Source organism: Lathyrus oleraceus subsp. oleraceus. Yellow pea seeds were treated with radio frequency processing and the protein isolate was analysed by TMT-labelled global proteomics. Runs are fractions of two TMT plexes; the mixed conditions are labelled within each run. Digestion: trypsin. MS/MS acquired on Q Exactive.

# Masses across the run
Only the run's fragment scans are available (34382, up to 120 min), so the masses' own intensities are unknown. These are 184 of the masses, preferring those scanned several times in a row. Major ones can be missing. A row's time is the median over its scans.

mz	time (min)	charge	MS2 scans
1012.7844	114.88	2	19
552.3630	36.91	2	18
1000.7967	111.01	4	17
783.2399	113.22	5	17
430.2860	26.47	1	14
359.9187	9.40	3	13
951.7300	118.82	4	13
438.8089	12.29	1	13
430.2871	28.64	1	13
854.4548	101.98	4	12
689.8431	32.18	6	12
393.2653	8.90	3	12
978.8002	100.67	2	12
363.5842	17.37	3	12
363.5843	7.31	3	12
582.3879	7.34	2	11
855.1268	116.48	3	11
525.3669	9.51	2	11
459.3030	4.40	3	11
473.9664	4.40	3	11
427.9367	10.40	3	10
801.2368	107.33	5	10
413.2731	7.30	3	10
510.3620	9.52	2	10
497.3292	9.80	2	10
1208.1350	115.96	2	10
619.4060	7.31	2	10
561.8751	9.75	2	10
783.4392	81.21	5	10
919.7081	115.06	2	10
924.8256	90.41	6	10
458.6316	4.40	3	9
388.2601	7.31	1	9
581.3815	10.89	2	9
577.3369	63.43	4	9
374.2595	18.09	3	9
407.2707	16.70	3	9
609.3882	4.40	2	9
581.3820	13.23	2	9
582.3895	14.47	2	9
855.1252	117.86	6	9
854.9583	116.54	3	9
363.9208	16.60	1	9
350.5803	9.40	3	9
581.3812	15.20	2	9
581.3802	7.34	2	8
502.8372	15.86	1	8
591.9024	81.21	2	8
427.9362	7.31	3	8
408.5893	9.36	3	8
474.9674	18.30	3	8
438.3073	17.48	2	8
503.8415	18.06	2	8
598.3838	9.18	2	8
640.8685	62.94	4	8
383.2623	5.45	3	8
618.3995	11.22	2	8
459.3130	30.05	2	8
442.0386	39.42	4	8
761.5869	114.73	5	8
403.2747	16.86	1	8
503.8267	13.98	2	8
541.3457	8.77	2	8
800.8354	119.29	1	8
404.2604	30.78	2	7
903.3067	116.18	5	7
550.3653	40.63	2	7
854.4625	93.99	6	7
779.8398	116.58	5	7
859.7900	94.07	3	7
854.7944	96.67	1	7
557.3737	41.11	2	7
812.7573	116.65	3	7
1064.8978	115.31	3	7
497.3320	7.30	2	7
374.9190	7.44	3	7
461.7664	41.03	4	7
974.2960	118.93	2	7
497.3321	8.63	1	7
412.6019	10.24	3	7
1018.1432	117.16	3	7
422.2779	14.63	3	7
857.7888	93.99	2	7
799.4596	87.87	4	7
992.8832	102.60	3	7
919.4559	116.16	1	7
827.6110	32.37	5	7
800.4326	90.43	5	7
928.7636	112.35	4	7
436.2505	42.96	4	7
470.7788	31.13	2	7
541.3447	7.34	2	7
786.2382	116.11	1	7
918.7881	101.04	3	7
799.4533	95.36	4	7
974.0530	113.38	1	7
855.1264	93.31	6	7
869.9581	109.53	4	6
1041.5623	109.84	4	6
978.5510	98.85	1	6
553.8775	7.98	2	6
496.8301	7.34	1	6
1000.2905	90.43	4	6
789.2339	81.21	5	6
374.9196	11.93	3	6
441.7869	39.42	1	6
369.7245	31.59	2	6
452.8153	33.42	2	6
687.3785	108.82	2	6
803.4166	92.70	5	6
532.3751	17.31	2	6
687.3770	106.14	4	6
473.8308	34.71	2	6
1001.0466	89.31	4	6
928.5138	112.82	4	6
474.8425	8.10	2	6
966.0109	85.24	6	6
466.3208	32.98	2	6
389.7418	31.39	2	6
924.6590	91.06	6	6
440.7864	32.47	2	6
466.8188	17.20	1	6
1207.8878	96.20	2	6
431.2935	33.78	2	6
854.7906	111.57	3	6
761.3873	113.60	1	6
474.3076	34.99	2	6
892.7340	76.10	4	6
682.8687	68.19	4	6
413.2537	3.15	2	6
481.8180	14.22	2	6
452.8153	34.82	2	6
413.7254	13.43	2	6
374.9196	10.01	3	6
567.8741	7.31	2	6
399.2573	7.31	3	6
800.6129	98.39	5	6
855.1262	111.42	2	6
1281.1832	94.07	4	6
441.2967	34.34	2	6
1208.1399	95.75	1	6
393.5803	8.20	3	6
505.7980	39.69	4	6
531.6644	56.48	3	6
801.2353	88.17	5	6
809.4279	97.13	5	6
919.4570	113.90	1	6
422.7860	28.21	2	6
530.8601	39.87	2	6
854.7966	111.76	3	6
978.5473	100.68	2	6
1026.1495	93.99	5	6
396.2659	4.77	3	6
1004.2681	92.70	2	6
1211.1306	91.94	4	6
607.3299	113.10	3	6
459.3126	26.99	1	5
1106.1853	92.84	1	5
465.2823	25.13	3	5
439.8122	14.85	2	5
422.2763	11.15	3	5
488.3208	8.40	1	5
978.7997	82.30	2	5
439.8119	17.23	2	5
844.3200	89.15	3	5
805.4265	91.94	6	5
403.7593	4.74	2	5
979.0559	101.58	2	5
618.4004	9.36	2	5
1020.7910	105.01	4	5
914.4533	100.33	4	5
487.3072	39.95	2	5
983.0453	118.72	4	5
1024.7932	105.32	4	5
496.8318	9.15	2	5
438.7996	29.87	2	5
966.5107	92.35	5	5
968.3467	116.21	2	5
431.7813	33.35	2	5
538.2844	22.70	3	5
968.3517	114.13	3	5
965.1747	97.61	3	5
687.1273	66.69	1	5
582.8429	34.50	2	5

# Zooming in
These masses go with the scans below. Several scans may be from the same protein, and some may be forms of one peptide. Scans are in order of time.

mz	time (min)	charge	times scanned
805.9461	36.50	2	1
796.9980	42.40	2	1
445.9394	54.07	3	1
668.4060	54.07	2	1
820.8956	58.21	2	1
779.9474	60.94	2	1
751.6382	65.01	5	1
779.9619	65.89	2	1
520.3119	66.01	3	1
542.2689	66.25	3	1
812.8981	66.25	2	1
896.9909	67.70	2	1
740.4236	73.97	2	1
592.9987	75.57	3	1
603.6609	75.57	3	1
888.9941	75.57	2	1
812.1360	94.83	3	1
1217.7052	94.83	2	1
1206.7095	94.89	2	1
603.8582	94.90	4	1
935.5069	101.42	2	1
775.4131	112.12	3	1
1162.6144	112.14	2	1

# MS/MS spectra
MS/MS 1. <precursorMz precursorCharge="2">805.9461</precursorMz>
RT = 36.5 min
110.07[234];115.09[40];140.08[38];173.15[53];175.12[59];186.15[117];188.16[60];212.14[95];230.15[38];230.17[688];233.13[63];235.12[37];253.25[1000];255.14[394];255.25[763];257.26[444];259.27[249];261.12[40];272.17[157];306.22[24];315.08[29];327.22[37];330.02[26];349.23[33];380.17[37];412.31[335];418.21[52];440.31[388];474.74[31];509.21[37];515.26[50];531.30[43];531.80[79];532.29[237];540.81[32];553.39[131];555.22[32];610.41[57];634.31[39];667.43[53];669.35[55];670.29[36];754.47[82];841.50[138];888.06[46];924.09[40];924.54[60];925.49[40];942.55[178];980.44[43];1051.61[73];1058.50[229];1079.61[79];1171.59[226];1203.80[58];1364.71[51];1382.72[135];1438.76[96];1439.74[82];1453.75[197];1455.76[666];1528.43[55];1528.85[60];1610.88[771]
Fragment matches: 175.12 [y1 +R], 272.17 [y2 +P], 532.29 [y4 +PY], 669.35 [y5 +H], 1058.50 [y10], 1171.59 [y11 +L], 327.22 [b1 +[TMT6plex]-P], 440.31 [b2 +I], 553.39 [b3 +L], 610.41 [b4 +G], 667.43 [b5 +G], 754.47 [b6 +S], 841.50 [b7 +S], 942.55 [b8 +T], 1079.61 [b9 +H], 255.14 [y2-NH3], 418.21 [y3-NH3], 515.26 [y4-NH3], 924.54 [b8-H2O], 531.30 [b9-H2O++], 412.31 [a2], 1051.61 [a9], 1610.88 [parent], 110.07 [Imm-H], 230.17 [tag ion]
Proposed peptides:
1. [TMT6plex]-PILGGSSTHPYPR - 99%
From: Seed linoleate 9S-lipoxygenase-2 (LOX1.2, P14856)

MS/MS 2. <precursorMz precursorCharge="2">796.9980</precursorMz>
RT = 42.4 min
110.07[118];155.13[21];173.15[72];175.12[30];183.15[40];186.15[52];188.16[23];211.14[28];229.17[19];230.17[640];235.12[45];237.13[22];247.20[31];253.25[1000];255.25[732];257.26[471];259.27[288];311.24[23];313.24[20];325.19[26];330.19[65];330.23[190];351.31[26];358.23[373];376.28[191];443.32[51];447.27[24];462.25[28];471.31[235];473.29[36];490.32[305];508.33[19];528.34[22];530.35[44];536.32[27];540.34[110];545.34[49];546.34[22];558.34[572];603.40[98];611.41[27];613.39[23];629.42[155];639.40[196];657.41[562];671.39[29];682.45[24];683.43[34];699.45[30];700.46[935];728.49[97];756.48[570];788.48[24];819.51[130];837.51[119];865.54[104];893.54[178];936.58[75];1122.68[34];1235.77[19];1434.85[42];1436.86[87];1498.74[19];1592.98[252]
Fragment matches: 376.28 [y1 +K[TMT6plex]], 490.32 [y2 +N], 603.40 [y3 +I], 700.46 [y4 +P], 837.51 [y5 +H], 936.58 [y6 +V], 1122.68 [y8 +SV], 1235.77 [y9 +L], 358.23 [b1 +[TMT6plex]-Q], 471.31 [b2 +L], 558.34 [b3 +S], 657.41 [b4 +V], 756.48 [b5 +V], 893.54 [b6 +H], 447.27 [b6++], 473.29 [y2-NH3], 682.45 [y4-H2O], 683.43 [y4-NH3], 540.34 [b3-H2O], 639.40 [b4-H2O], 330.23 [a1], 443.32 [a2], 530.35 [a3], 629.42 [a4], 728.49 [a5], 865.54 [a6], 788.48 [parent-NH3++], 1592.98 [parent], 183.15 [internal-PI-CO], 211.14 [internal-PI], 235.12 [internal-HP], 237.13 [internal-VH], 325.19 [internal-PIN], 462.25 [internal-HPIN], 110.07 [Imm-H], 230.17 [tag ion]
Proposed peptides:
1. [TMT6plex]-QLSVVHPINK[TMT6plex] - 99%
From: Seed linoleate 9S-lipoxygenase-2 (LOX1.2, P14856)

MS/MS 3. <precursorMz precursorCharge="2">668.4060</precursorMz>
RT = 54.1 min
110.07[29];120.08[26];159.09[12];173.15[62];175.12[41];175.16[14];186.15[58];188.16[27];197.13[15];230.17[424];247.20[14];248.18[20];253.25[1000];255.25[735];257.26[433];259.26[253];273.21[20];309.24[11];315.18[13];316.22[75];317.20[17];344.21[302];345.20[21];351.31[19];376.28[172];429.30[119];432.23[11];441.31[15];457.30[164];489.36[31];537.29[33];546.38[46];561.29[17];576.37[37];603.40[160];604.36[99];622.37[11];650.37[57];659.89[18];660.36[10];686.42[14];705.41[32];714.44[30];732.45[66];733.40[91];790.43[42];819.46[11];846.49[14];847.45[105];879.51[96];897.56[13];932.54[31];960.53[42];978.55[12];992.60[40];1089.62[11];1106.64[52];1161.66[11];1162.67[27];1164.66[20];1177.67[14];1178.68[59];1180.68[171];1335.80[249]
Fragment matches: 376.28 [y1 +K[TMT6plex]], 489.36 [y2 +I], 546.38 [y3 +G], 603.40 [y4 +G], 732.45 [y5 +E], 879.51 [y6 +F], 992.60 [y7 +L], 344.21 [b1 +[TMT6plex]-N], 457.30 [b2 +L], 604.36 [b3 +F], 733.40 [b4 +E], 790.43 [b5 +G], 847.45 [b6 +G], 960.53 [b7 +I], 714.44 [y5-H2O], 316.22 [a1], 429.30 [a2], 576.37 [a3], 705.41 [a4], 819.46 [a6], 932.54 [a7], 659.89 [parent-NH3++], 1335.80 [parent], 120.08 [Imm-F], 230.17 [tag ion]
Proposed peptides:
1. [TMT6plex]-NLFEGGIK[TMT6plex] - 99%
From: Seed linoleate 9S-lipoxygenase-2 (LOX1.2, P14856)

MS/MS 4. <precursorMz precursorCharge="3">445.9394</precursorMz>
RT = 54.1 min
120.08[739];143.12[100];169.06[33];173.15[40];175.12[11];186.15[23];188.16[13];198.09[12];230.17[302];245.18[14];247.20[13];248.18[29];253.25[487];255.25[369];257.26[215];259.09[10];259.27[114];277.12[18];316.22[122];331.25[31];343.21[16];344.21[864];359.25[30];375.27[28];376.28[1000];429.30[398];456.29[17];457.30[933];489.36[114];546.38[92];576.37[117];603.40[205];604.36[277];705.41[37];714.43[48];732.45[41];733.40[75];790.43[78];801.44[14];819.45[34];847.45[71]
The same neutral mass as scan 3, in a different charge state and at about the same time. The peaks in common include scan 3's b4, b5, b6, y1, y2, y3, y4 and y5.
Fragment matches: 376.28 [y1 +K[TMT6plex]], 489.36 [y2 +I], 245.18 [y2++], 546.38 [y3 +G], 603.40 [y4 +G], 732.45 [y5 +E], 344.21 [b1 +[TMT6plex]-N], 457.30 [b2 +L], 604.36 [b3 +F], 733.40 [b4 +E], 790.43 [b5 +G], 847.45 [b6 +G], 359.25 [y1-NH3], 714.43 [y5-H2O], 316.22 [a1], 429.30 [a2], 576.37 [a3], 705.41 [a4], 819.45 [a6], 277.12 [internal-FE], 120.08 [Imm-F], 230.17 [tag ion]
Proposed peptides:
1. [TMT6plex]-NLFEGGIK[TMT6plex] - 99%
From: Seed linoleate 9S-lipoxygenase-2 (LOX1.2, P14856)

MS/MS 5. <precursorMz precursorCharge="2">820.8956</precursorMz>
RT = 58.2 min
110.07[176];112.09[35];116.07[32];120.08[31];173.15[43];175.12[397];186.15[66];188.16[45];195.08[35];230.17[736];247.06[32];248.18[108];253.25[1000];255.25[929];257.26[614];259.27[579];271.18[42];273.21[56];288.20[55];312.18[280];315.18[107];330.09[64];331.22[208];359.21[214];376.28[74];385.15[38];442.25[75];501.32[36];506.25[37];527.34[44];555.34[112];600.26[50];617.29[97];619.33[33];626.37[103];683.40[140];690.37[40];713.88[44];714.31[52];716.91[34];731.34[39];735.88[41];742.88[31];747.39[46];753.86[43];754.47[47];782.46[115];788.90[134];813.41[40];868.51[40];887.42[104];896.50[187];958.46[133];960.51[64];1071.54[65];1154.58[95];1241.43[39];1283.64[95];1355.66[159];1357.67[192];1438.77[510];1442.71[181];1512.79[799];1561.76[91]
Fragment matches: 175.12 [y1 +R], 288.20 [y2 +I], 359.21 [b1 +[+229.1629]-E], 506.25 [b2 +M[+15.9949]], 619.33 [b3 +L], 690.37 [b4 +A], 747.39 [b5 +G], 960.51 [b7 +VN], 271.18 [y2-NH3], 617.29 [y5-CH4SO], 731.34 [y6-CH4SO], 887.42 [y8-CH4SO], 958.46 [y9-CH4SO], 1071.54 [y10-CH4SO], 442.25 [b2-CH4SO], 555.34 [b3-CH4SO], 626.37 [b4-CH4SO], 683.40 [b5-CH4SO], 782.46 [b6-CH4SO], 896.50 [b7-CH4SO], 331.22 [a1], 788.90 [parent-CH4SO++], 112.09 [Imm-R-NH3], 230.17 [tag ion]
Proposed peptides:
1. [+229.1629]-EM[+15.9949]LAGVNPC[+45.9877]M[+15.9949]IR - 90%
From: Seed linoleate 9S-lipoxygenase-2 (LOX1.2, P14856)

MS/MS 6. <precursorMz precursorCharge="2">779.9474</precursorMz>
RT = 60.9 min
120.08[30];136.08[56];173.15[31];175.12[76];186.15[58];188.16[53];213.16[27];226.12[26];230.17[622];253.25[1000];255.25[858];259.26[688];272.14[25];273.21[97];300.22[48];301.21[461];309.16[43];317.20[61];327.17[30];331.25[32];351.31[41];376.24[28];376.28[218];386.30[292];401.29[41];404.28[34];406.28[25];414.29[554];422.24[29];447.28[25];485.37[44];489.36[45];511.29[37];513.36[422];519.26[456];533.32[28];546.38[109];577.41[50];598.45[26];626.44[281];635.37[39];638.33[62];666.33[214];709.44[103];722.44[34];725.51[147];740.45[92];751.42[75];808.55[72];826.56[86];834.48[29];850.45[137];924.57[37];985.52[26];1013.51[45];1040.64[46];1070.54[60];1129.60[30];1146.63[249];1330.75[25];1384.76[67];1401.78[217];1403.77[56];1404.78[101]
Fragment matches: 376.28 [y1 +K[TMT6plex]], 489.36 [y2 +I], 546.38 [y3 +G], 709.44 [y4 +Y], 1040.64 [y7 +FLA], 317.20 [b1 +[TMT6plex]-S], 519.26 [b3 +SD], 666.33 [b4 +F], 850.45 [b6 +LA], 1013.51 [b7 +Y], 1070.54 [b8 +G], 376.24 [a2], 638.33 [a4], 985.52 [a7], 120.08 [Imm-F], 136.08 [Imm-Y], 230.17 [tag ion]
Proposed peptides:
1. [TMT6plex]-SSDFLAYGIK[TMT6plex] - 99%
From: Seed linoleate 9S-lipoxygenase-2 (LOX1.2, P14856)

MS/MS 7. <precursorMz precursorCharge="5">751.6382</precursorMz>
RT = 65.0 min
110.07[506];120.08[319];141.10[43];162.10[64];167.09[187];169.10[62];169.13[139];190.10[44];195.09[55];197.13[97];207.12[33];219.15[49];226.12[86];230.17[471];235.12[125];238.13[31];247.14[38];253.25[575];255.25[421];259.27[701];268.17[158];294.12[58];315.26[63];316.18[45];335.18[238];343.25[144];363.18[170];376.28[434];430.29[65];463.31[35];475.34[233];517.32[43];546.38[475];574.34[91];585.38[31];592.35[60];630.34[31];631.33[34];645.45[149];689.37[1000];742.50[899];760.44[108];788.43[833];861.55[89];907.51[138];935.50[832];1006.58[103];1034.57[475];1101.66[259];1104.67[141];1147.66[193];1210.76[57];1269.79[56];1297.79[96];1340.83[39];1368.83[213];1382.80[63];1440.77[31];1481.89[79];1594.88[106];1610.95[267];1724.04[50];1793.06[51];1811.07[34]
Fragment matches: 376.28 [y1 +K[TMT6plex]], 463.31 [y2 +S], 1210.76 [y7], 1382.80 [y9 +GD], 1594.88 [y11 +PD], 631.33 [b4], 1101.66 [b6 +LK[TMT6plex]], 1297.79 [b8 +PV], 1368.83 [b9 +A], 1610.95 [b11 +IE], 1724.04 [b12 +L], 1811.07 [b13 +S], 1793.06 [b13-H2O], 1269.79 [a8], 1340.83 [a9], 268.17 [internal-PVA], 110.07 [Imm-H], 120.08 [Imm-F], 230.17 [tag ion]
Proposed peptides:
1. [TMT6plex]-ENGTLK[TMT6plex]PVAIELSLPHPDGDK[TMT6plex]SGFVSK[TMT6plex] at M+2 - 99%
From: Seed linoleate 9S-lipoxygenase-2 (LOX1.2, P14856)

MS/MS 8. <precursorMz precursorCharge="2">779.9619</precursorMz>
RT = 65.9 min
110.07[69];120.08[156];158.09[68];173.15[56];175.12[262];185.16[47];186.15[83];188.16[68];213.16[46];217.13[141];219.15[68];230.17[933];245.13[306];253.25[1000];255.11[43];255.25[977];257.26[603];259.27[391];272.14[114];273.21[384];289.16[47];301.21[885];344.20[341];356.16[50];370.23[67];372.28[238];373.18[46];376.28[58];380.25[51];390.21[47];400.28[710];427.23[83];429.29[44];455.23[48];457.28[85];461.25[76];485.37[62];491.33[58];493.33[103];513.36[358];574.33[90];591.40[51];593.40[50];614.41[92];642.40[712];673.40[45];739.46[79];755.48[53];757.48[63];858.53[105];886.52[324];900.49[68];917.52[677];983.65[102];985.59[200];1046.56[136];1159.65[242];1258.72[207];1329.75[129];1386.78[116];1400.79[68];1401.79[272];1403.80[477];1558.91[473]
Fragment matches: 175.12 [y1 +R], 289.16 [y2 +N], 390.21 [y3 +T], 461.25 [y4 +A], 574.33 [y5 +I], 673.40 [y6 +V], 917.52 [y8 +PF], 1046.56 [y9 +E], 1159.65 [y10 +I], 1258.72 [y11 +V], 301.21 [b1 +[TMT6plex]-A], 400.28 [b2 +V], 513.36 [b3 +I], 642.40 [b4 +E], 739.46 [b5 +P], 886.52 [b6 +F], 985.59 [b7 +V], 158.09 [y1-NH3], 272.14 [y2-NH3], 373.18 [y3-NH3], 900.49 [y8-NH3], 273.21 [a1], 372.28 [a2], 485.37 [a3], 614.41 [a4], 858.53 [a6], 1558.91 [parent], 185.16 [internal-VI-CO], 213.16 [internal-VI], 217.13 [internal-PF-CO], 245.13 [internal-PF], 344.20 [internal-PFV], 457.28 [internal-PFVI], 120.08 [Imm-F], 230.17 [tag ion]
Proposed peptides:
1. [TMT6plex]-AVIEPFVIATNR - 99%
From: Seed linoleate 9S-lipoxygenase-2 (LOX1.2, P14856)

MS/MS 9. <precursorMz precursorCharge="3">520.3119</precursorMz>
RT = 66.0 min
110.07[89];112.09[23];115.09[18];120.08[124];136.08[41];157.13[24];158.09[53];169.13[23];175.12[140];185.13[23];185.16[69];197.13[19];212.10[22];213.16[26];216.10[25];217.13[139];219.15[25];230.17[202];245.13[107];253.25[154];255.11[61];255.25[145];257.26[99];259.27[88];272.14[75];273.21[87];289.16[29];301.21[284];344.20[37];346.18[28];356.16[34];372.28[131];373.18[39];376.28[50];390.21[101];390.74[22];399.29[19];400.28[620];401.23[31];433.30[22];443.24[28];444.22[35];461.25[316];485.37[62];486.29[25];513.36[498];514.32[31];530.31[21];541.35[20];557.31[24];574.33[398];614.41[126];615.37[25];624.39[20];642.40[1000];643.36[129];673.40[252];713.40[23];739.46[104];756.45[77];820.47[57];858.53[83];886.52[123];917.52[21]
Same neutral mass as scan 8, in a different charge state and at about the same time. The peaks in common include scan 8's b6, y1, y2, y3, y4, y5, y6 and y8.
Fragment matches: 175.12 [y1 +R], 289.16 [y2 +N], 390.21 [y3 +T], 461.25 [y4 +A], 574.33 [y5 +I], 673.40 [y6 +V], 820.47 [y7 +F], 917.52 [y8 +P], 301.21 [b1 +[TMT6plex]-A], 400.28 [b2 +V], 513.36 [b3 +I], 642.40 [b4 +E], 739.46 [b5 +P], 886.52 [b6 +F], 158.09 [y1-NH3], 272.14 [y2-NH3], 373.18 [y3-NH3], 443.24 [y4-H2O], 444.22 [y4-NH3], 557.31 [y5-NH3], 624.39 [b4-H2O], 273.21 [a1], 372.28 [a2], 485.37 [a3], 614.41 [a4], 858.53 [a6], 157.13 [internal-IA-CO], 185.13 [internal-IA], 185.16 [internal-VI-CO], 213.16 [internal-VI], 216.10 [internal-TN], 217.13 [internal-PF-CO], 245.13 [internal-PF], 344.20 [internal-PFV], 112.09 [Imm-R-NH3], 120.08 [Imm-F], 230.17 [tag ion]
Proposed peptides:
1. [TMT6plex]-AVIEPFVIATNR - 99%
From: Seed linoleate 9S-lipoxygenase-2 (LOX1.2, P14856)

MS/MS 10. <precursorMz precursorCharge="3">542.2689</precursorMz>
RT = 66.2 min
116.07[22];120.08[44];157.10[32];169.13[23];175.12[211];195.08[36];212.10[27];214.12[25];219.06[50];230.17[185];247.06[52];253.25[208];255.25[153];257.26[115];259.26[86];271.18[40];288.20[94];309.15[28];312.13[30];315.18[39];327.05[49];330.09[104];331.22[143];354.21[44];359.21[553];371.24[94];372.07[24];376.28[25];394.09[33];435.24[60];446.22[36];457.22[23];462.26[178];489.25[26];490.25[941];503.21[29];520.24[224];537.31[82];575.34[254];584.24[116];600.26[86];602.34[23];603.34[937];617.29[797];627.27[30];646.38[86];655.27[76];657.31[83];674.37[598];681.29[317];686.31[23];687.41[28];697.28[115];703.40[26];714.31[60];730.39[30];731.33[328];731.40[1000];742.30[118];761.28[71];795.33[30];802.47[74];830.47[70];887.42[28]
Relative to scan 5, the neutral mass is about 15.99 Da lighter. The peaks in common include that scan's b1, y1 and y2. Shifted by that mass: that scan's b2 to 490.25, b3 to 603.34, b4 to 674.37, b5 to 731.40.
Fragment matches: 175.12 [y1 +R], 288.20 [y2 +I], 435.24 [y3 +M[+15.9949]], 584.24 [y4 +C[+45.9877]], 681.29 [y5 +P], 795.33 [y6 +N], 359.21 [b1 +[+229.1629]-E], 490.25 [b2 +M], 603.34 [b3 +L], 674.37 [b4 +A], 731.40 [b5 +G], 830.47 [b6 +V], 271.18 [y2-NH3], 371.24 [y3-CH4SO], 520.24 [y4-CH4SO], 617.29 [y5-CH4SO], 731.33 [y6-CH4SO], 887.42 [y8-CH4SO], 331.22 [a1], 462.26 [a2], 575.34 [a3], 646.38 [a4], 703.40 [a5], 802.47 [a6], 157.10 [internal-GV], 212.10 [internal-NP], 214.12 [internal-VN], 219.06 [internal-PC[+45.9877]-CO], 247.06 [internal-PC[+45.9877]], 394.09 [internal-PC[+45.9877]M[+15.9949]], 230.17 [tag ion]
Proposed peptides:
1. [+229.1629]-EMLAGVNPC[+45.9877]M[+15.9949]IR - 90%
From: Seed linoleate 9S-lipoxygenase-2 (LOX1.2, P14856)

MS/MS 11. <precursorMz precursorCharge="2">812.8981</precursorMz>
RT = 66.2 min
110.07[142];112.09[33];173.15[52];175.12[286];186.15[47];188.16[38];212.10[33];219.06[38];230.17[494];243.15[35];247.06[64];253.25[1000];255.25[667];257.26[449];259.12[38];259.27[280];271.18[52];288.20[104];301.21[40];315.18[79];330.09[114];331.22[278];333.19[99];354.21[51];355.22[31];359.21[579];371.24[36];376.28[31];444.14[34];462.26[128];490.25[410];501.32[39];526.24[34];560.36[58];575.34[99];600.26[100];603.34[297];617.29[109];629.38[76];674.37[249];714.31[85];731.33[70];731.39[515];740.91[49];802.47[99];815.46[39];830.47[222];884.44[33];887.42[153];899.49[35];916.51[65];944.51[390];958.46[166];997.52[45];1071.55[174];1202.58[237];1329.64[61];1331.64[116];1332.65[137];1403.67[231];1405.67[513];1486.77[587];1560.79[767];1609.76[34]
The same neutral mass as scan 10, at another charge and at about the same time. Recurring here: that scan's b1, b2, b3, b4, b5, b6, y1 and y2.
Fragment matches: 175.12 [y1 +R], 288.20 [y2 +I], 359.21 [b1 +[+229.1629]-E], 490.25 [b2 +M], 603.34 [b3 +L], 674.37 [b4 +A], 731.39 [b5 +G], 830.47 [b6 +V], 944.51 [b7 +N], 271.18 [y2-NH3], 371.24 [y3-CH4SO], 617.29 [y5-CH4SO], 731.33 [y6-CH4SO], 887.42 [y8-CH4SO], 958.46 [y9-CH4SO], 1071.55 [y10-CH4SO], 1202.58 [y11-CH4SO], 331.22 [a1], 462.26 [a2], 575.34 [a3], 802.47 [a6], 916.51 [a7], 112.09 [Imm-R-NH3], 230.17 [tag ion]
Proposed peptides:
1. [+229.1629]-EMLAGVNPC[+45.9877]M[+15.9949]IR - 90%
From: Seed linoleate 9S-lipoxygenase-2 (LOX1.2, P14856)

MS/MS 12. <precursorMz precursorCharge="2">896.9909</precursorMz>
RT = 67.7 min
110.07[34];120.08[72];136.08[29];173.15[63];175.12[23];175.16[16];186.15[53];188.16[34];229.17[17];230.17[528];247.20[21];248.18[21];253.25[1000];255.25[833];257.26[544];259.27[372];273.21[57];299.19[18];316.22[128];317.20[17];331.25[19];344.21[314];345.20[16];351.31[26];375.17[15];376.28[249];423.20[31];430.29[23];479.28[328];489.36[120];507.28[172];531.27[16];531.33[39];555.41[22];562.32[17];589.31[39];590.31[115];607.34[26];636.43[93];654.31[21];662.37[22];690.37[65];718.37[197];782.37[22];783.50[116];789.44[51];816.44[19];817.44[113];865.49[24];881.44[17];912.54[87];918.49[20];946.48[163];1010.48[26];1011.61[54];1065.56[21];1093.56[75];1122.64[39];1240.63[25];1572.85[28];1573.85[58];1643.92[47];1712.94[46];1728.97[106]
Fragment matches: 376.28 [y1 +K[TMT6plex]], 489.36 [y2 +L], 636.43 [y3 +F], 783.50 [y4 +F], 912.54 [y5 +E], 1011.61 [y6 +V], 344.21 [b1 +[TMT6plex]-N], 507.28 [b2 +Y], 654.31 [b3 +M[Oxidation]], 782.37 [b4 +Q], 881.44 [b5 +V], 1010.48 [b6 +E], 1122.64 [y7-NH3], 590.31 [b3-CH4SO], 718.37 [b4-CH4SO], 817.44 [b5-CH4SO], 946.48 [b6-CH4SO], 1240.63 [b8-CH4SO], 316.22 [a1], 479.28 [a2], 120.08 [Imm-F], 136.08 [Imm-Y], 230.17 [tag ion]
Proposed peptides:
1. [TMT6plex]-NYM[Oxidation]QVEFFLK[TMT6plex] - 99%
From: Seed linoleate 9S-lipoxygenase-2 (LOX1.2, P14856)

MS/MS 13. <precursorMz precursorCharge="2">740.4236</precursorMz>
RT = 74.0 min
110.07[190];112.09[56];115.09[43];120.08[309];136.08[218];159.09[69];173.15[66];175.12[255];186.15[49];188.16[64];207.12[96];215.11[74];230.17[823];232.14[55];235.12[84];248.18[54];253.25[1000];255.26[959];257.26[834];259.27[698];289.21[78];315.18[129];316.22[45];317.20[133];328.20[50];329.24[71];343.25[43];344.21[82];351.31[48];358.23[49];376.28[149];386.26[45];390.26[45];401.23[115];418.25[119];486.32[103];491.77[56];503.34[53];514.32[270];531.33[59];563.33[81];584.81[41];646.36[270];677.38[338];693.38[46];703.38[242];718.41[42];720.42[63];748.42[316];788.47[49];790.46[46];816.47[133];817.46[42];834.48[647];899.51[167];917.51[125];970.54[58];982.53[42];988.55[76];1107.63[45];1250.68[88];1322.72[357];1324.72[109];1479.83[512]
Fragment matches: 175.12 [y1 +R], 232.14 [y2 +G], 563.33 [y5 +AFL], 834.48 [y8 +GLT], 317.20 [b1 +[TMT6plex]-S], 418.25 [b2 +T], 531.33 [b3 +L], 646.36 [b4 +D], 703.38 [b5 +G], 816.47 [b6 +L], 917.51 [b7 +T], 988.55 [b8 +A], 215.11 [y2-NH3], 328.20 [y3-NH3], 817.46 [y8-NH3], 899.51 [b7-H2O], 970.54 [b8-H2O], 289.21 [a1], 390.26 [a2], 503.34 [a3], 788.47 [a6], 1479.83 [parent], 112.09 [Imm-R-NH3], 120.08 [Imm-F], 230.17 [tag ion]
Proposed peptides:
1. [TMT6plex]-STLDGLTAFLGR - 99%
From: Seed linoleate 9S-lipoxygenase-2 (LOX1.2, P14856)

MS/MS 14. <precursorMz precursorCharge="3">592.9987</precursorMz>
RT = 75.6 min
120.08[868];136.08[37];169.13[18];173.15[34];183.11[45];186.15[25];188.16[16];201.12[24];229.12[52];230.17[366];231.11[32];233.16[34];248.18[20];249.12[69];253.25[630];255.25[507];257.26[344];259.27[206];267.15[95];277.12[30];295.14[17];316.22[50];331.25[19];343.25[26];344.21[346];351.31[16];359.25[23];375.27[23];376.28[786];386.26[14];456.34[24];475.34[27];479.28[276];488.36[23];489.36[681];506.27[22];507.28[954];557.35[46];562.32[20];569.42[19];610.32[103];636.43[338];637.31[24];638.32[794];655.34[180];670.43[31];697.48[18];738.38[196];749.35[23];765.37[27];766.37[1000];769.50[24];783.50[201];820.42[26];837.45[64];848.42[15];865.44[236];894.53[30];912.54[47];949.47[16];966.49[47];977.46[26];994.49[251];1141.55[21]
Against scan 12, the neutral mass is about 15.99 Da lighter. Recurring here: that scan's b1, b2, y1, y2, y3, y4 and y5. Moved by the same mass: that scan's b3 to 638.32, b4 to 766.37, b5 to 865.44, b6 to 994.49.
Fragment matches: 376.28 [y1 +K[TMT6plex]], 489.36 [y2 +L], 636.43 [y3 +F], 783.50 [y4 +F], 912.54 [y5 +E], 344.21 [b1 +[TMT6plex]-N], 507.28 [b2 +Y], 638.32 [b3 +M], 766.37 [b4 +Q], 865.44 [b5 +V], 994.49 [b6 +E], 1141.55 [b7 +F], 359.25 [y1-NH3], 894.53 [y5-H2O], 749.35 [b4-NH3], 848.42 [b5-NH3], 977.46 [b6-NH3], 316.22 [a1], 479.28 [a2], 610.32 [a3], 738.38 [a4], 837.45 [a5], 966.49 [a6], 201.12 [internal-VE-CO], 229.12 [internal-VE], 249.12 [internal-EF-CO], 267.15 [internal-FF-CO], 277.12 [internal-EF], 295.14 [internal-FF], 120.08 [Imm-F], 136.08 [Imm-Y], 230.17 [tag ion]
Proposed peptides:
1. [TMT6plex]-NYMQVEFFLK[TMT6plex] - 99%
From: Seed linoleate 9S-lipoxygenase-2 (LOX1.2, P14856)

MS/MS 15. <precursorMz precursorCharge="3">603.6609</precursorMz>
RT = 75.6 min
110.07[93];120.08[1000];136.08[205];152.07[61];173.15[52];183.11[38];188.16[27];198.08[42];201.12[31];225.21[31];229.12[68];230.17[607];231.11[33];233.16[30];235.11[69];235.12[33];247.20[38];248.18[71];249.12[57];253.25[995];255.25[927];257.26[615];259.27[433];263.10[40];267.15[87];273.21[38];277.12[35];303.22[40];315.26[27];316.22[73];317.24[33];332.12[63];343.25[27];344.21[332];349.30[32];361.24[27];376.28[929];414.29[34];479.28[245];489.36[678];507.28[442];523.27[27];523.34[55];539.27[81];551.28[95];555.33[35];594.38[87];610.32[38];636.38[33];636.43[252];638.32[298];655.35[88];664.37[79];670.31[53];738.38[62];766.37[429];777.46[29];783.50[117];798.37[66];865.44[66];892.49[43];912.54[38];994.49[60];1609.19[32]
Fragment matches: nothing assigned
Proposed peptides: none found

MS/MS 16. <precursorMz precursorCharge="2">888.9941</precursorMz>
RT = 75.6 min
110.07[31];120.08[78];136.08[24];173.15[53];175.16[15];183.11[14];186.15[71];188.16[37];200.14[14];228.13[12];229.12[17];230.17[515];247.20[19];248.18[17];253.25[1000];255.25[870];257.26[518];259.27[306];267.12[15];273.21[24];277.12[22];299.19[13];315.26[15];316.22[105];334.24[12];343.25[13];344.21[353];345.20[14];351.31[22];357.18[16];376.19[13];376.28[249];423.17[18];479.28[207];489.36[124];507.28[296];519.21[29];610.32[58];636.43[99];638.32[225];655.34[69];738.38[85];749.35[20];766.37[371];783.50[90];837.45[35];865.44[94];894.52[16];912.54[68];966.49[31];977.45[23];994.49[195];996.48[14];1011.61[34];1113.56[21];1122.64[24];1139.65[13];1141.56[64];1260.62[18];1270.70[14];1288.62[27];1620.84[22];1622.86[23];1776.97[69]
Same neutral mass as scan 14, in a different charge state and at about the same time. Recurring here: scan 14's b5, b6, b7, y1, y2, y3, y4 and y5.
Fragment matches: 376.28 [y1 +K[TMT6plex]], 489.36 [y2 +L], 636.43 [y3 +F], 783.50 [y4 +F], 912.54 [y5 +E], 1011.61 [y6 +V], 1270.70 [y8 +MQ], 344.21 [b1 +[TMT6plex]-N], 507.28 [b2 +Y], 638.32 [b3 +M], 766.37 [b4 +Q], 865.44 [b5 +V], 994.49 [b6 +E], 1141.56 [b7 +F], 1288.62 [b8 +F], 894.52 [y5-H2O], 1122.64 [y7-NH3], 749.35 [b4-NH3], 977.45 [b6-NH3], 316.22 [a1], 479.28 [a2], 610.32 [a3], 738.38 [a4], 837.45 [a5], 966.49 [a6], 1113.56 [a7], 1260.62 [a8], 1776.97 [parent], 200.14 [internal-QV-CO], 228.13 [internal-QV], 229.12 [internal-VE], 277.12 [internal-EF], 357.18 [internal-QVE], 376.19 [internal-VEF], 423.17 [internal-YMQ], 120.08 [Imm-F], 136.08 [Imm-Y], 230.17 [tag ion]
Proposed peptides:
1. [TMT6plex]-NYMQVEFFLK[TMT6plex] - 99%
From: Seed linoleate 9S-lipoxygenase-2 (LOX1.2, P14856)

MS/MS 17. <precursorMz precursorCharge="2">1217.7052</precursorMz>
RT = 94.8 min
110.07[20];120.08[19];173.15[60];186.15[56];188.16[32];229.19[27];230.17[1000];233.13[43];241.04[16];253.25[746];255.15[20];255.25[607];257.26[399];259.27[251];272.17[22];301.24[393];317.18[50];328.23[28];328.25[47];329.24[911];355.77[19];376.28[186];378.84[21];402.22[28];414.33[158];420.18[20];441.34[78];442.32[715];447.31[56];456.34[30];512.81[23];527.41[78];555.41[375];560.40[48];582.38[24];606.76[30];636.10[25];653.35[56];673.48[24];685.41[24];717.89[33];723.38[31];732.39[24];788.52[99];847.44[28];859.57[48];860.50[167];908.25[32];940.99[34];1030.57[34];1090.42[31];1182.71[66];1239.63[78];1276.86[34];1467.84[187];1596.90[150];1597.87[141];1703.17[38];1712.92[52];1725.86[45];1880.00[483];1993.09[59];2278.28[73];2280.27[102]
Fragment matches: 376.28 [y1 +K[TMT6plex]], 447.31 [y2 +A], 560.40 [y3 +L], 673.48 [y4 +L], 859.57 [y5 +W], 1467.84 [y11], 1880.00 [y15], 1993.09 [y16 +L], 329.24 [b1 +[TMT6plex]-V], 442.32 [b2 +I], 555.41 [b3 +L], 301.24 [a1], 414.33 [a2], 527.41 [a3], 230.17 [tag ion]
Proposed peptides:
1. [TMT6plex]-VILPADEGVESTIWLLAK[TMT6plex] with a sodium ion in place of a proton (+21.982 Da); the site is not settled - 90%
From: Seed linoleate 9S-lipoxygenase-2 (LOX1.2, P14856)

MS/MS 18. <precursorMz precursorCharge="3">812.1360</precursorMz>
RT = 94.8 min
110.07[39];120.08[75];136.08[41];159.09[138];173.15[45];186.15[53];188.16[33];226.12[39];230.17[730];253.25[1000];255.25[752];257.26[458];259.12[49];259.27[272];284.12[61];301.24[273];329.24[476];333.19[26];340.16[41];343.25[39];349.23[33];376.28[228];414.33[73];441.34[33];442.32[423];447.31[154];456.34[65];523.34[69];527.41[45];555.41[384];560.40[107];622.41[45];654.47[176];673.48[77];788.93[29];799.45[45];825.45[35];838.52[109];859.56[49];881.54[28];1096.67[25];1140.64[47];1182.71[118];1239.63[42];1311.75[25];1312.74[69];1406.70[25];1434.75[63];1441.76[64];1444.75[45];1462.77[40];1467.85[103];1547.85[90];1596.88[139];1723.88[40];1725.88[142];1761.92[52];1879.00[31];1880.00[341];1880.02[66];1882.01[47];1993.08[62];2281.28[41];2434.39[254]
The same neutral mass as scan 17, in a different charge state and at about the same time. The peaks in common include that scan's y1, y2, y3, y4, y5, y11, y15 and y16.
Fragment matches: 376.28 [y1 +K[TMT6plex]], 447.31 [y2 +A], 560.40 [y3 +L], 673.48 [y4 +L], 859.56 [y5 +W], 1311.75 [y9], 1467.85 [y11 +GV], 1596.88 [y12 +E], 1880.00 [y15 +PAD], 1993.08 [y16 +L], 329.24 [b1 +[TMT6plex]-V], 442.32 [b2 +I], 555.41 [b3 +L], 838.52 [b6 +PAD], 1462.77 [b12], 1761.92 [b14 +IW], 1444.75 [b12-H2O], 301.24 [a1], 414.33 [a2], 527.41 [a3], 2434.39 [parent], 284.12 [internal-PAD], 159.09 [Imm-W], 230.17 [tag ion]
Proposed peptides:
1. [TMT6plex]-VILPADEGVESTIWLLAK[TMT6plex] with a sodium ion in place of a proton (+21.982 Da) (unlocalised) - 90%
From: Seed linoleate 9S-lipoxygenase-2 (LOX1.2, P14856)

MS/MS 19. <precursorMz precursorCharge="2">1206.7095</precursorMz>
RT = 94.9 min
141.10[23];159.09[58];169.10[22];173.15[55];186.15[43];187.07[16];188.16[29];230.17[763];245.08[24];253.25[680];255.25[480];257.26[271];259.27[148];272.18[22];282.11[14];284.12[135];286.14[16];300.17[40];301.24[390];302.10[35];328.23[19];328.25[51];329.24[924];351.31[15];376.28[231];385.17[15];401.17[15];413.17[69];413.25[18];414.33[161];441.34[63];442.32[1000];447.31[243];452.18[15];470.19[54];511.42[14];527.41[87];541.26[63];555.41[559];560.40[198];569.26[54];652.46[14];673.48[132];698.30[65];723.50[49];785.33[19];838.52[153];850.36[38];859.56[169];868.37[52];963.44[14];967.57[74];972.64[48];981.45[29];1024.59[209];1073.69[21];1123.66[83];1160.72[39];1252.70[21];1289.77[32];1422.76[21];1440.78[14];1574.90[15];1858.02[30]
Compared with scan 18, this peptide measures about 21.98 Da lighter. Shared peaks include scan 18's b2, b3, b6, y1, y2, y3, y4 and y5. Shifted by that mass: scan 18's b12 to 1440.78, y9 to 1289.77, y12 to 1574.90, y15 to 1858.02.
Fragment matches: 376.28 [y1 +K[TMT6plex]], 447.31 [y2 +A], 560.40 [y3 +L], 673.48 [y4 +L], 859.56 [y5 +W], 972.64 [y6 +I], 1073.69 [y7 +T], 1160.72 [y8 +S], 1289.77 [y9 +E], 1574.90 [y12 +EGV], 1858.02 [y15 +PAD], 329.24 [b1 +[TMT6plex]-V], 442.32 [b2 +I], 555.41 [b3 +L], 652.46 [b4 +P], 723.50 [b5 +A], 838.52 [b6 +D], 967.57 [b7 +E], 1024.59 [b8 +G], 1123.66 [b9 +V], 1252.70 [b10 +E], 1440.78 [b12 +ST], 1422.76 [b12-H2O], 301.24 [a1], 414.33 [a2], 527.41 [a3], 141.10 [internal-PA-CO], 169.10 [internal-PA], 187.07 [internal-AD], 245.08 [internal-DE], 272.18 [internal-IW-CO], 284.12 [internal-PAD], 286.14 [internal-EGV], 300.17 [internal-IW], 302.10 [internal-DEG], 401.17 [internal-DEGV], 413.17 [internal-PADE], 413.25 [internal-IWL], 470.19 [internal-PADEG], 569.26 [internal-PADEGV], 159.09 [Imm-W], 230.17 [tag ion]
Proposed peptides:
1. [TMT6plex]-VILPADEGVESTIWLLAK[TMT6plex] - 99%
From: Seed linoleate 9S-lipoxygenase-2 (LOX1.2, P14856)

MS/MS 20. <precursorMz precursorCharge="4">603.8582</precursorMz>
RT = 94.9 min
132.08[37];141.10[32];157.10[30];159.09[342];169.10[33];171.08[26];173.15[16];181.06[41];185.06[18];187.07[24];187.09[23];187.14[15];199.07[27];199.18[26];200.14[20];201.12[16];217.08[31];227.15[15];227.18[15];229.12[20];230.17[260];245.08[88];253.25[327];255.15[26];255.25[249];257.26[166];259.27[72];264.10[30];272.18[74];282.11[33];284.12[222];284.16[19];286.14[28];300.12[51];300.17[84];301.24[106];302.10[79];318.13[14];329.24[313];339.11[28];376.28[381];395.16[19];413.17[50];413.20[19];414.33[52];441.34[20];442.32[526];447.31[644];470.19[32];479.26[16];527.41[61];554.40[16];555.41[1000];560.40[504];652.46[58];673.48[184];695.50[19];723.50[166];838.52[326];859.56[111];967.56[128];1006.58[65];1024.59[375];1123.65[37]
Same neutral mass as scan 19, at another charge and at about the same time. Shared peaks include that scan's b7, b8, b9, y1, y2, y3, y4 and y5.
Fragment matches: 376.28 [y1 +K[TMT6plex]], 447.31 [y2 +A], 560.40 [y3 +L], 673.48 [y4 +L], 859.56 [y5 +W], 329.24 [b1 +[TMT6plex]-V], 442.32 [b2 +I], 555.41 [b3 +L], 652.46 [b4 +P], 723.50 [b5 +A], 838.52 [b6 +D], 967.56 [b7 +E], 1024.59 [b8 +G], 1123.65 [b9 +V], 1006.58 [b8-H2O], 301.24 [a1], 414.33 [a2], 527.41 [a3], 695.50 [a5], 141.10 [internal-PA-CO], 157.10 [internal-GV], 169.10 [internal-PA], 187.07 [internal-AD], 199.07 [internal-ES-H2O], 199.18 [internal-IL-CO], 201.12 [internal-VE-CO], 217.08 [internal-ES], 227.18 [internal-IL], 229.12 [internal-VE], 245.08 [internal-DE], 272.18 [internal-IW-CO], 284.12 [internal-PAD], 286.14 [internal-EGV], 300.12 [internal-EST-H2O], 300.17 [internal-IW], 302.10 [internal-DEG], 318.13 [internal-EST], 413.17 [internal-PADE], 470.19 [internal-PADEG], 159.09 [Imm-W], 230.17 [tag ion]
Proposed peptides:
1. [TMT6plex]-VILPADEGVESTIWLLAK[TMT6plex] - 99%
From: Seed linoleate 9S-lipoxygenase-2 (LOX1.2, P14856)

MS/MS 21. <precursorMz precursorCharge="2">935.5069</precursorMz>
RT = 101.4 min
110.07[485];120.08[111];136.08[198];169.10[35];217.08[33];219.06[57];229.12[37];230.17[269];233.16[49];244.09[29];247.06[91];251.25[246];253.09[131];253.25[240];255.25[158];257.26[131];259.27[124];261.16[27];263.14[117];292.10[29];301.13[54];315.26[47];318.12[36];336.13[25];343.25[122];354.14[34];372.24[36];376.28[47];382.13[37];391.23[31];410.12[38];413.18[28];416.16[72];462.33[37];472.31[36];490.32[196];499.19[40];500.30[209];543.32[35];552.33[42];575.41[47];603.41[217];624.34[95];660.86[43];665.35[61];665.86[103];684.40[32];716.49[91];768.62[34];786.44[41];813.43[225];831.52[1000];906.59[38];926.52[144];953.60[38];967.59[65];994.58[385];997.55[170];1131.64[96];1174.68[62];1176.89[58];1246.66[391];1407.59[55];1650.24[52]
Fragment matches: 263.14 [y2 +PF], 624.34 [y5 +TFI], 343.25 [b1 +[TMT6plex]-L], 490.32 [b2 +F], 603.41 [b3 +I], 716.49 [b4 +L], 831.52 [b5 +D], 994.58 [b6 +Y], 1131.64 [b7 +H], 1246.66 [b8 +D], 665.35 [b9-H2O++], 315.26 [a1], 462.33 [a2], 575.41 [a3], 217.08 [internal-DT], 229.12 [internal-LD], 233.16 [internal-FI-CO], 253.09 [internal-HD], 261.16 [internal-FI], 301.13 [internal-YH], 336.13 [internal-HDT-H2O], 354.14 [internal-HDT], 416.16 [internal-DYH], 110.07 [Imm-H], 120.08 [Imm-F], 136.08 [Imm-Y], 230.17 [tag ion]
Proposed peptides:
1. [TMT6plex]-LFILDYHDTFIPF - 99%
From: Seed linoleate 9S-lipoxygenase-2 (LOX1.2, P14856)

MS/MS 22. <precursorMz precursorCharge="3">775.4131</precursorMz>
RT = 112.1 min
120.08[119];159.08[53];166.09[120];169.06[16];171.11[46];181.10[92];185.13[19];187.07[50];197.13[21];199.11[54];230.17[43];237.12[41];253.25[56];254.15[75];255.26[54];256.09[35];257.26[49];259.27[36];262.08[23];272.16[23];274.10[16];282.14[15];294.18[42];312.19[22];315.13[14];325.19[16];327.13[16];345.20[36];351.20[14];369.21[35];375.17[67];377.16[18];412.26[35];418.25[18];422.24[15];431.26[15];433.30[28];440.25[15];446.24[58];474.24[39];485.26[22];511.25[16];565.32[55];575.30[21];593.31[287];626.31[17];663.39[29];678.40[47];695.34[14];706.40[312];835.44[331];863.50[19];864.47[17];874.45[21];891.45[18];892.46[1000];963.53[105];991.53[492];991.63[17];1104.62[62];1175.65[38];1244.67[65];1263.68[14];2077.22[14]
Fragment matches: 166.09 [y1 +F], 237.12 [y2 +A], 345.20 [b1 +[TMT6plex]-D], 446.24 [b2 +T], 593.31 [b3 +F], 706.40 [b4 +L], 835.44 [b5 +E], 892.46 [b6 +G], 991.53 [b7 +V], 1104.62 [b8 +L], 1175.65 [b9 +A], 575.30 [b3-H2O], 874.45 [b6-H2O], 1244.67 [b10-H2O], 418.25 [a2], 565.32 [a3], 678.40 [a4], 864.47 [a6], 963.53 [a7], 159.08 [internal-AS], 169.06 [internal-EG-H2O], 171.11 [internal-LG], 181.10 [internal-PT-H2O], 185.13 [internal-LA], 187.07 [internal-EG], 199.11 [internal-PT], 254.15 [internal-LAS-H2O], 256.09 [internal-GES-H2O], 272.16 [internal-LAS], 274.10 [internal-GES], 294.18 [internal-LPT-H2O], 312.19 [internal-LPT], 315.13 [internal-GAGE], 369.21 [internal-ASLP], 440.25 [internal-PTLGA], 120.08 [Imm-F], 230.17 [tag ion]
Proposed peptides:
1. [TMT6plex]-DTFLEGVLASLPTLGAGESAF - 99%
From: Seed linoleate 9S-lipoxygenase-2 (LOX1.2, P14856)

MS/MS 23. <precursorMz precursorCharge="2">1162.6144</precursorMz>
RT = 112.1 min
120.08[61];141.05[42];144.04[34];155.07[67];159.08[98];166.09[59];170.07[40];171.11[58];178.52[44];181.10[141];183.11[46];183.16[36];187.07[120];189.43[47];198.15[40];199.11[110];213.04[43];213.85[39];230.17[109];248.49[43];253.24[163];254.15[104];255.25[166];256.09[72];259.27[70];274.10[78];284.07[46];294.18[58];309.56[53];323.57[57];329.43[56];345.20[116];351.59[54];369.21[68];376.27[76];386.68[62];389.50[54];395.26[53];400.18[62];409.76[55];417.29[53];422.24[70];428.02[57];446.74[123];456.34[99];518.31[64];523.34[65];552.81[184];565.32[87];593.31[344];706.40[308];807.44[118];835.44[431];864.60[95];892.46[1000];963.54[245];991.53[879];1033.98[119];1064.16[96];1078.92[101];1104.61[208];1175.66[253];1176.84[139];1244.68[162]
Same neutral mass as scan 22, at another charge and at about the same time. The peaks in common include that scan's b3, b4, b5, b6, b7, b8, b9 and y1.
Fragment matches: 166.09 [y1 +F], 345.20 [b1 +[TMT6plex]-D], 593.31 [b3 +TF], 706.40 [b4 +L], 835.44 [b5 +E], 892.46 [b6 +G], 991.53 [b7 +V], 1104.61 [b8 +L], 1175.66 [b9 +A], 1244.68 [b10-H2O], 565.32 [a3], 963.54 [a7], 159.08 [internal-AS], 171.11 [internal-LG], 181.10 [internal-PT-H2O], 187.07 [internal-EG], 199.11 [internal-PT], 256.09 [internal-GES-H2O], 274.10 [internal-GES], 369.21 [internal-ASLP], 120.08 [Imm-F], 230.17 [tag ion]
Proposed peptides:
1. [TMT6plex]-DTFLEGVLASLPTLGAGESAF - 90%
From: Seed linoleate 9S-lipoxygenase-2 (LOX1.2, P14856)

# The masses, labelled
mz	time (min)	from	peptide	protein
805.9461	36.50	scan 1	[TMT6plex]-PILGGSSTHPYPR	LOX1.2
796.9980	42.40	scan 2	[TMT6plex]-QLSVVHPINK[TMT6plex]	LOX1.2
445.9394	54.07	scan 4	[TMT6plex]-NLFEGGIK[TMT6plex]	LOX1.2
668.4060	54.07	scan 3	[TMT6plex]-NLFEGGIK[TMT6plex]	LOX1.2
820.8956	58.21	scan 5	[+229.1629]-EM[+15.9949]LAGVNPC[+45.9877]M[+15.9949]IR	LOX1.2
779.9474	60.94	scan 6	[TMT6plex]-SSDFLAYGIK[TMT6plex]	LOX1.2
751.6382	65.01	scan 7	[TMT6plex]-ENGTLK[TMT6plex]PVAIELSLPHPDGDK[TMT6plex]SGFVSK[TMT6plex] at M+2	LOX1.2
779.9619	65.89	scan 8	[TMT6plex]-AVIEPFVIATNR	LOX1.2
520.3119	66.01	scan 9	[TMT6plex]-AVIEPFVIATNR	LOX1.2
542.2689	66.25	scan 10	[+229.1629]-EMLAGVNPC[+45.9877]M[+15.9949]IR	LOX1.2
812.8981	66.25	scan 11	[+229.1629]-EMLAGVNPC[+45.9877]M[+15.9949]IR	LOX1.2
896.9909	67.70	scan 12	[TMT6plex]-NYM[Oxidation]QVEFFLK[TMT6plex]	LOX1.2
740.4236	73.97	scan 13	[TMT6plex]-STLDGLTAFLGR	LOX1.2
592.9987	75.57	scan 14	[TMT6plex]-NYMQVEFFLK[TMT6plex]	LOX1.2
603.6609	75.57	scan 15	unassigned	-
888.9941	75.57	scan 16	[TMT6plex]-NYMQVEFFLK[TMT6plex]	LOX1.2
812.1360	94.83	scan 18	[TMT6plex]-VILPADEGVESTIWLLAK[TMT6plex] plus a sodium ion in place of a proton (+21.982 Da), site not determined	LOX1.2
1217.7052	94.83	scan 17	[TMT6plex]-VILPADEGVESTIWLLAK[TMT6plex] with a sodium ion in place of a proton (+21.982 Da) (unlocalised)	LOX1.2
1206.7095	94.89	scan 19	[TMT6plex]-VILPADEGVESTIWLLAK[TMT6plex]	LOX1.2
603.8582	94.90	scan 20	[TMT6plex]-VILPADEGVESTIWLLAK[TMT6plex]	LOX1.2
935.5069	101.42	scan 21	[TMT6plex]-LFILDYHDTFIPF	LOX1.2
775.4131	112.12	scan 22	[TMT6plex]-DTFLEGVLASLPTLGAGESAF	LOX1.2
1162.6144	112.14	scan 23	[TMT6plex]-DTFLEGVLASLPTLGAGESAF	LOX1.2

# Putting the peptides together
- Scans 1, 2, 3, 4, 5, 6, 7, 8, 9, 10, 11, 12, 13, 14, 16, 17, 18, 19, 20, 21, 22 and 23: 12 peptides of Seed linoleate 9S-lipoxygenase-2 (LOX1.2, P14856). These scans cover residues 53-64, 87-107, 127-136, 230-242, 277-286, 317-324, 375-386, 430-442, 464-508 and 530-551 of its 864 residues.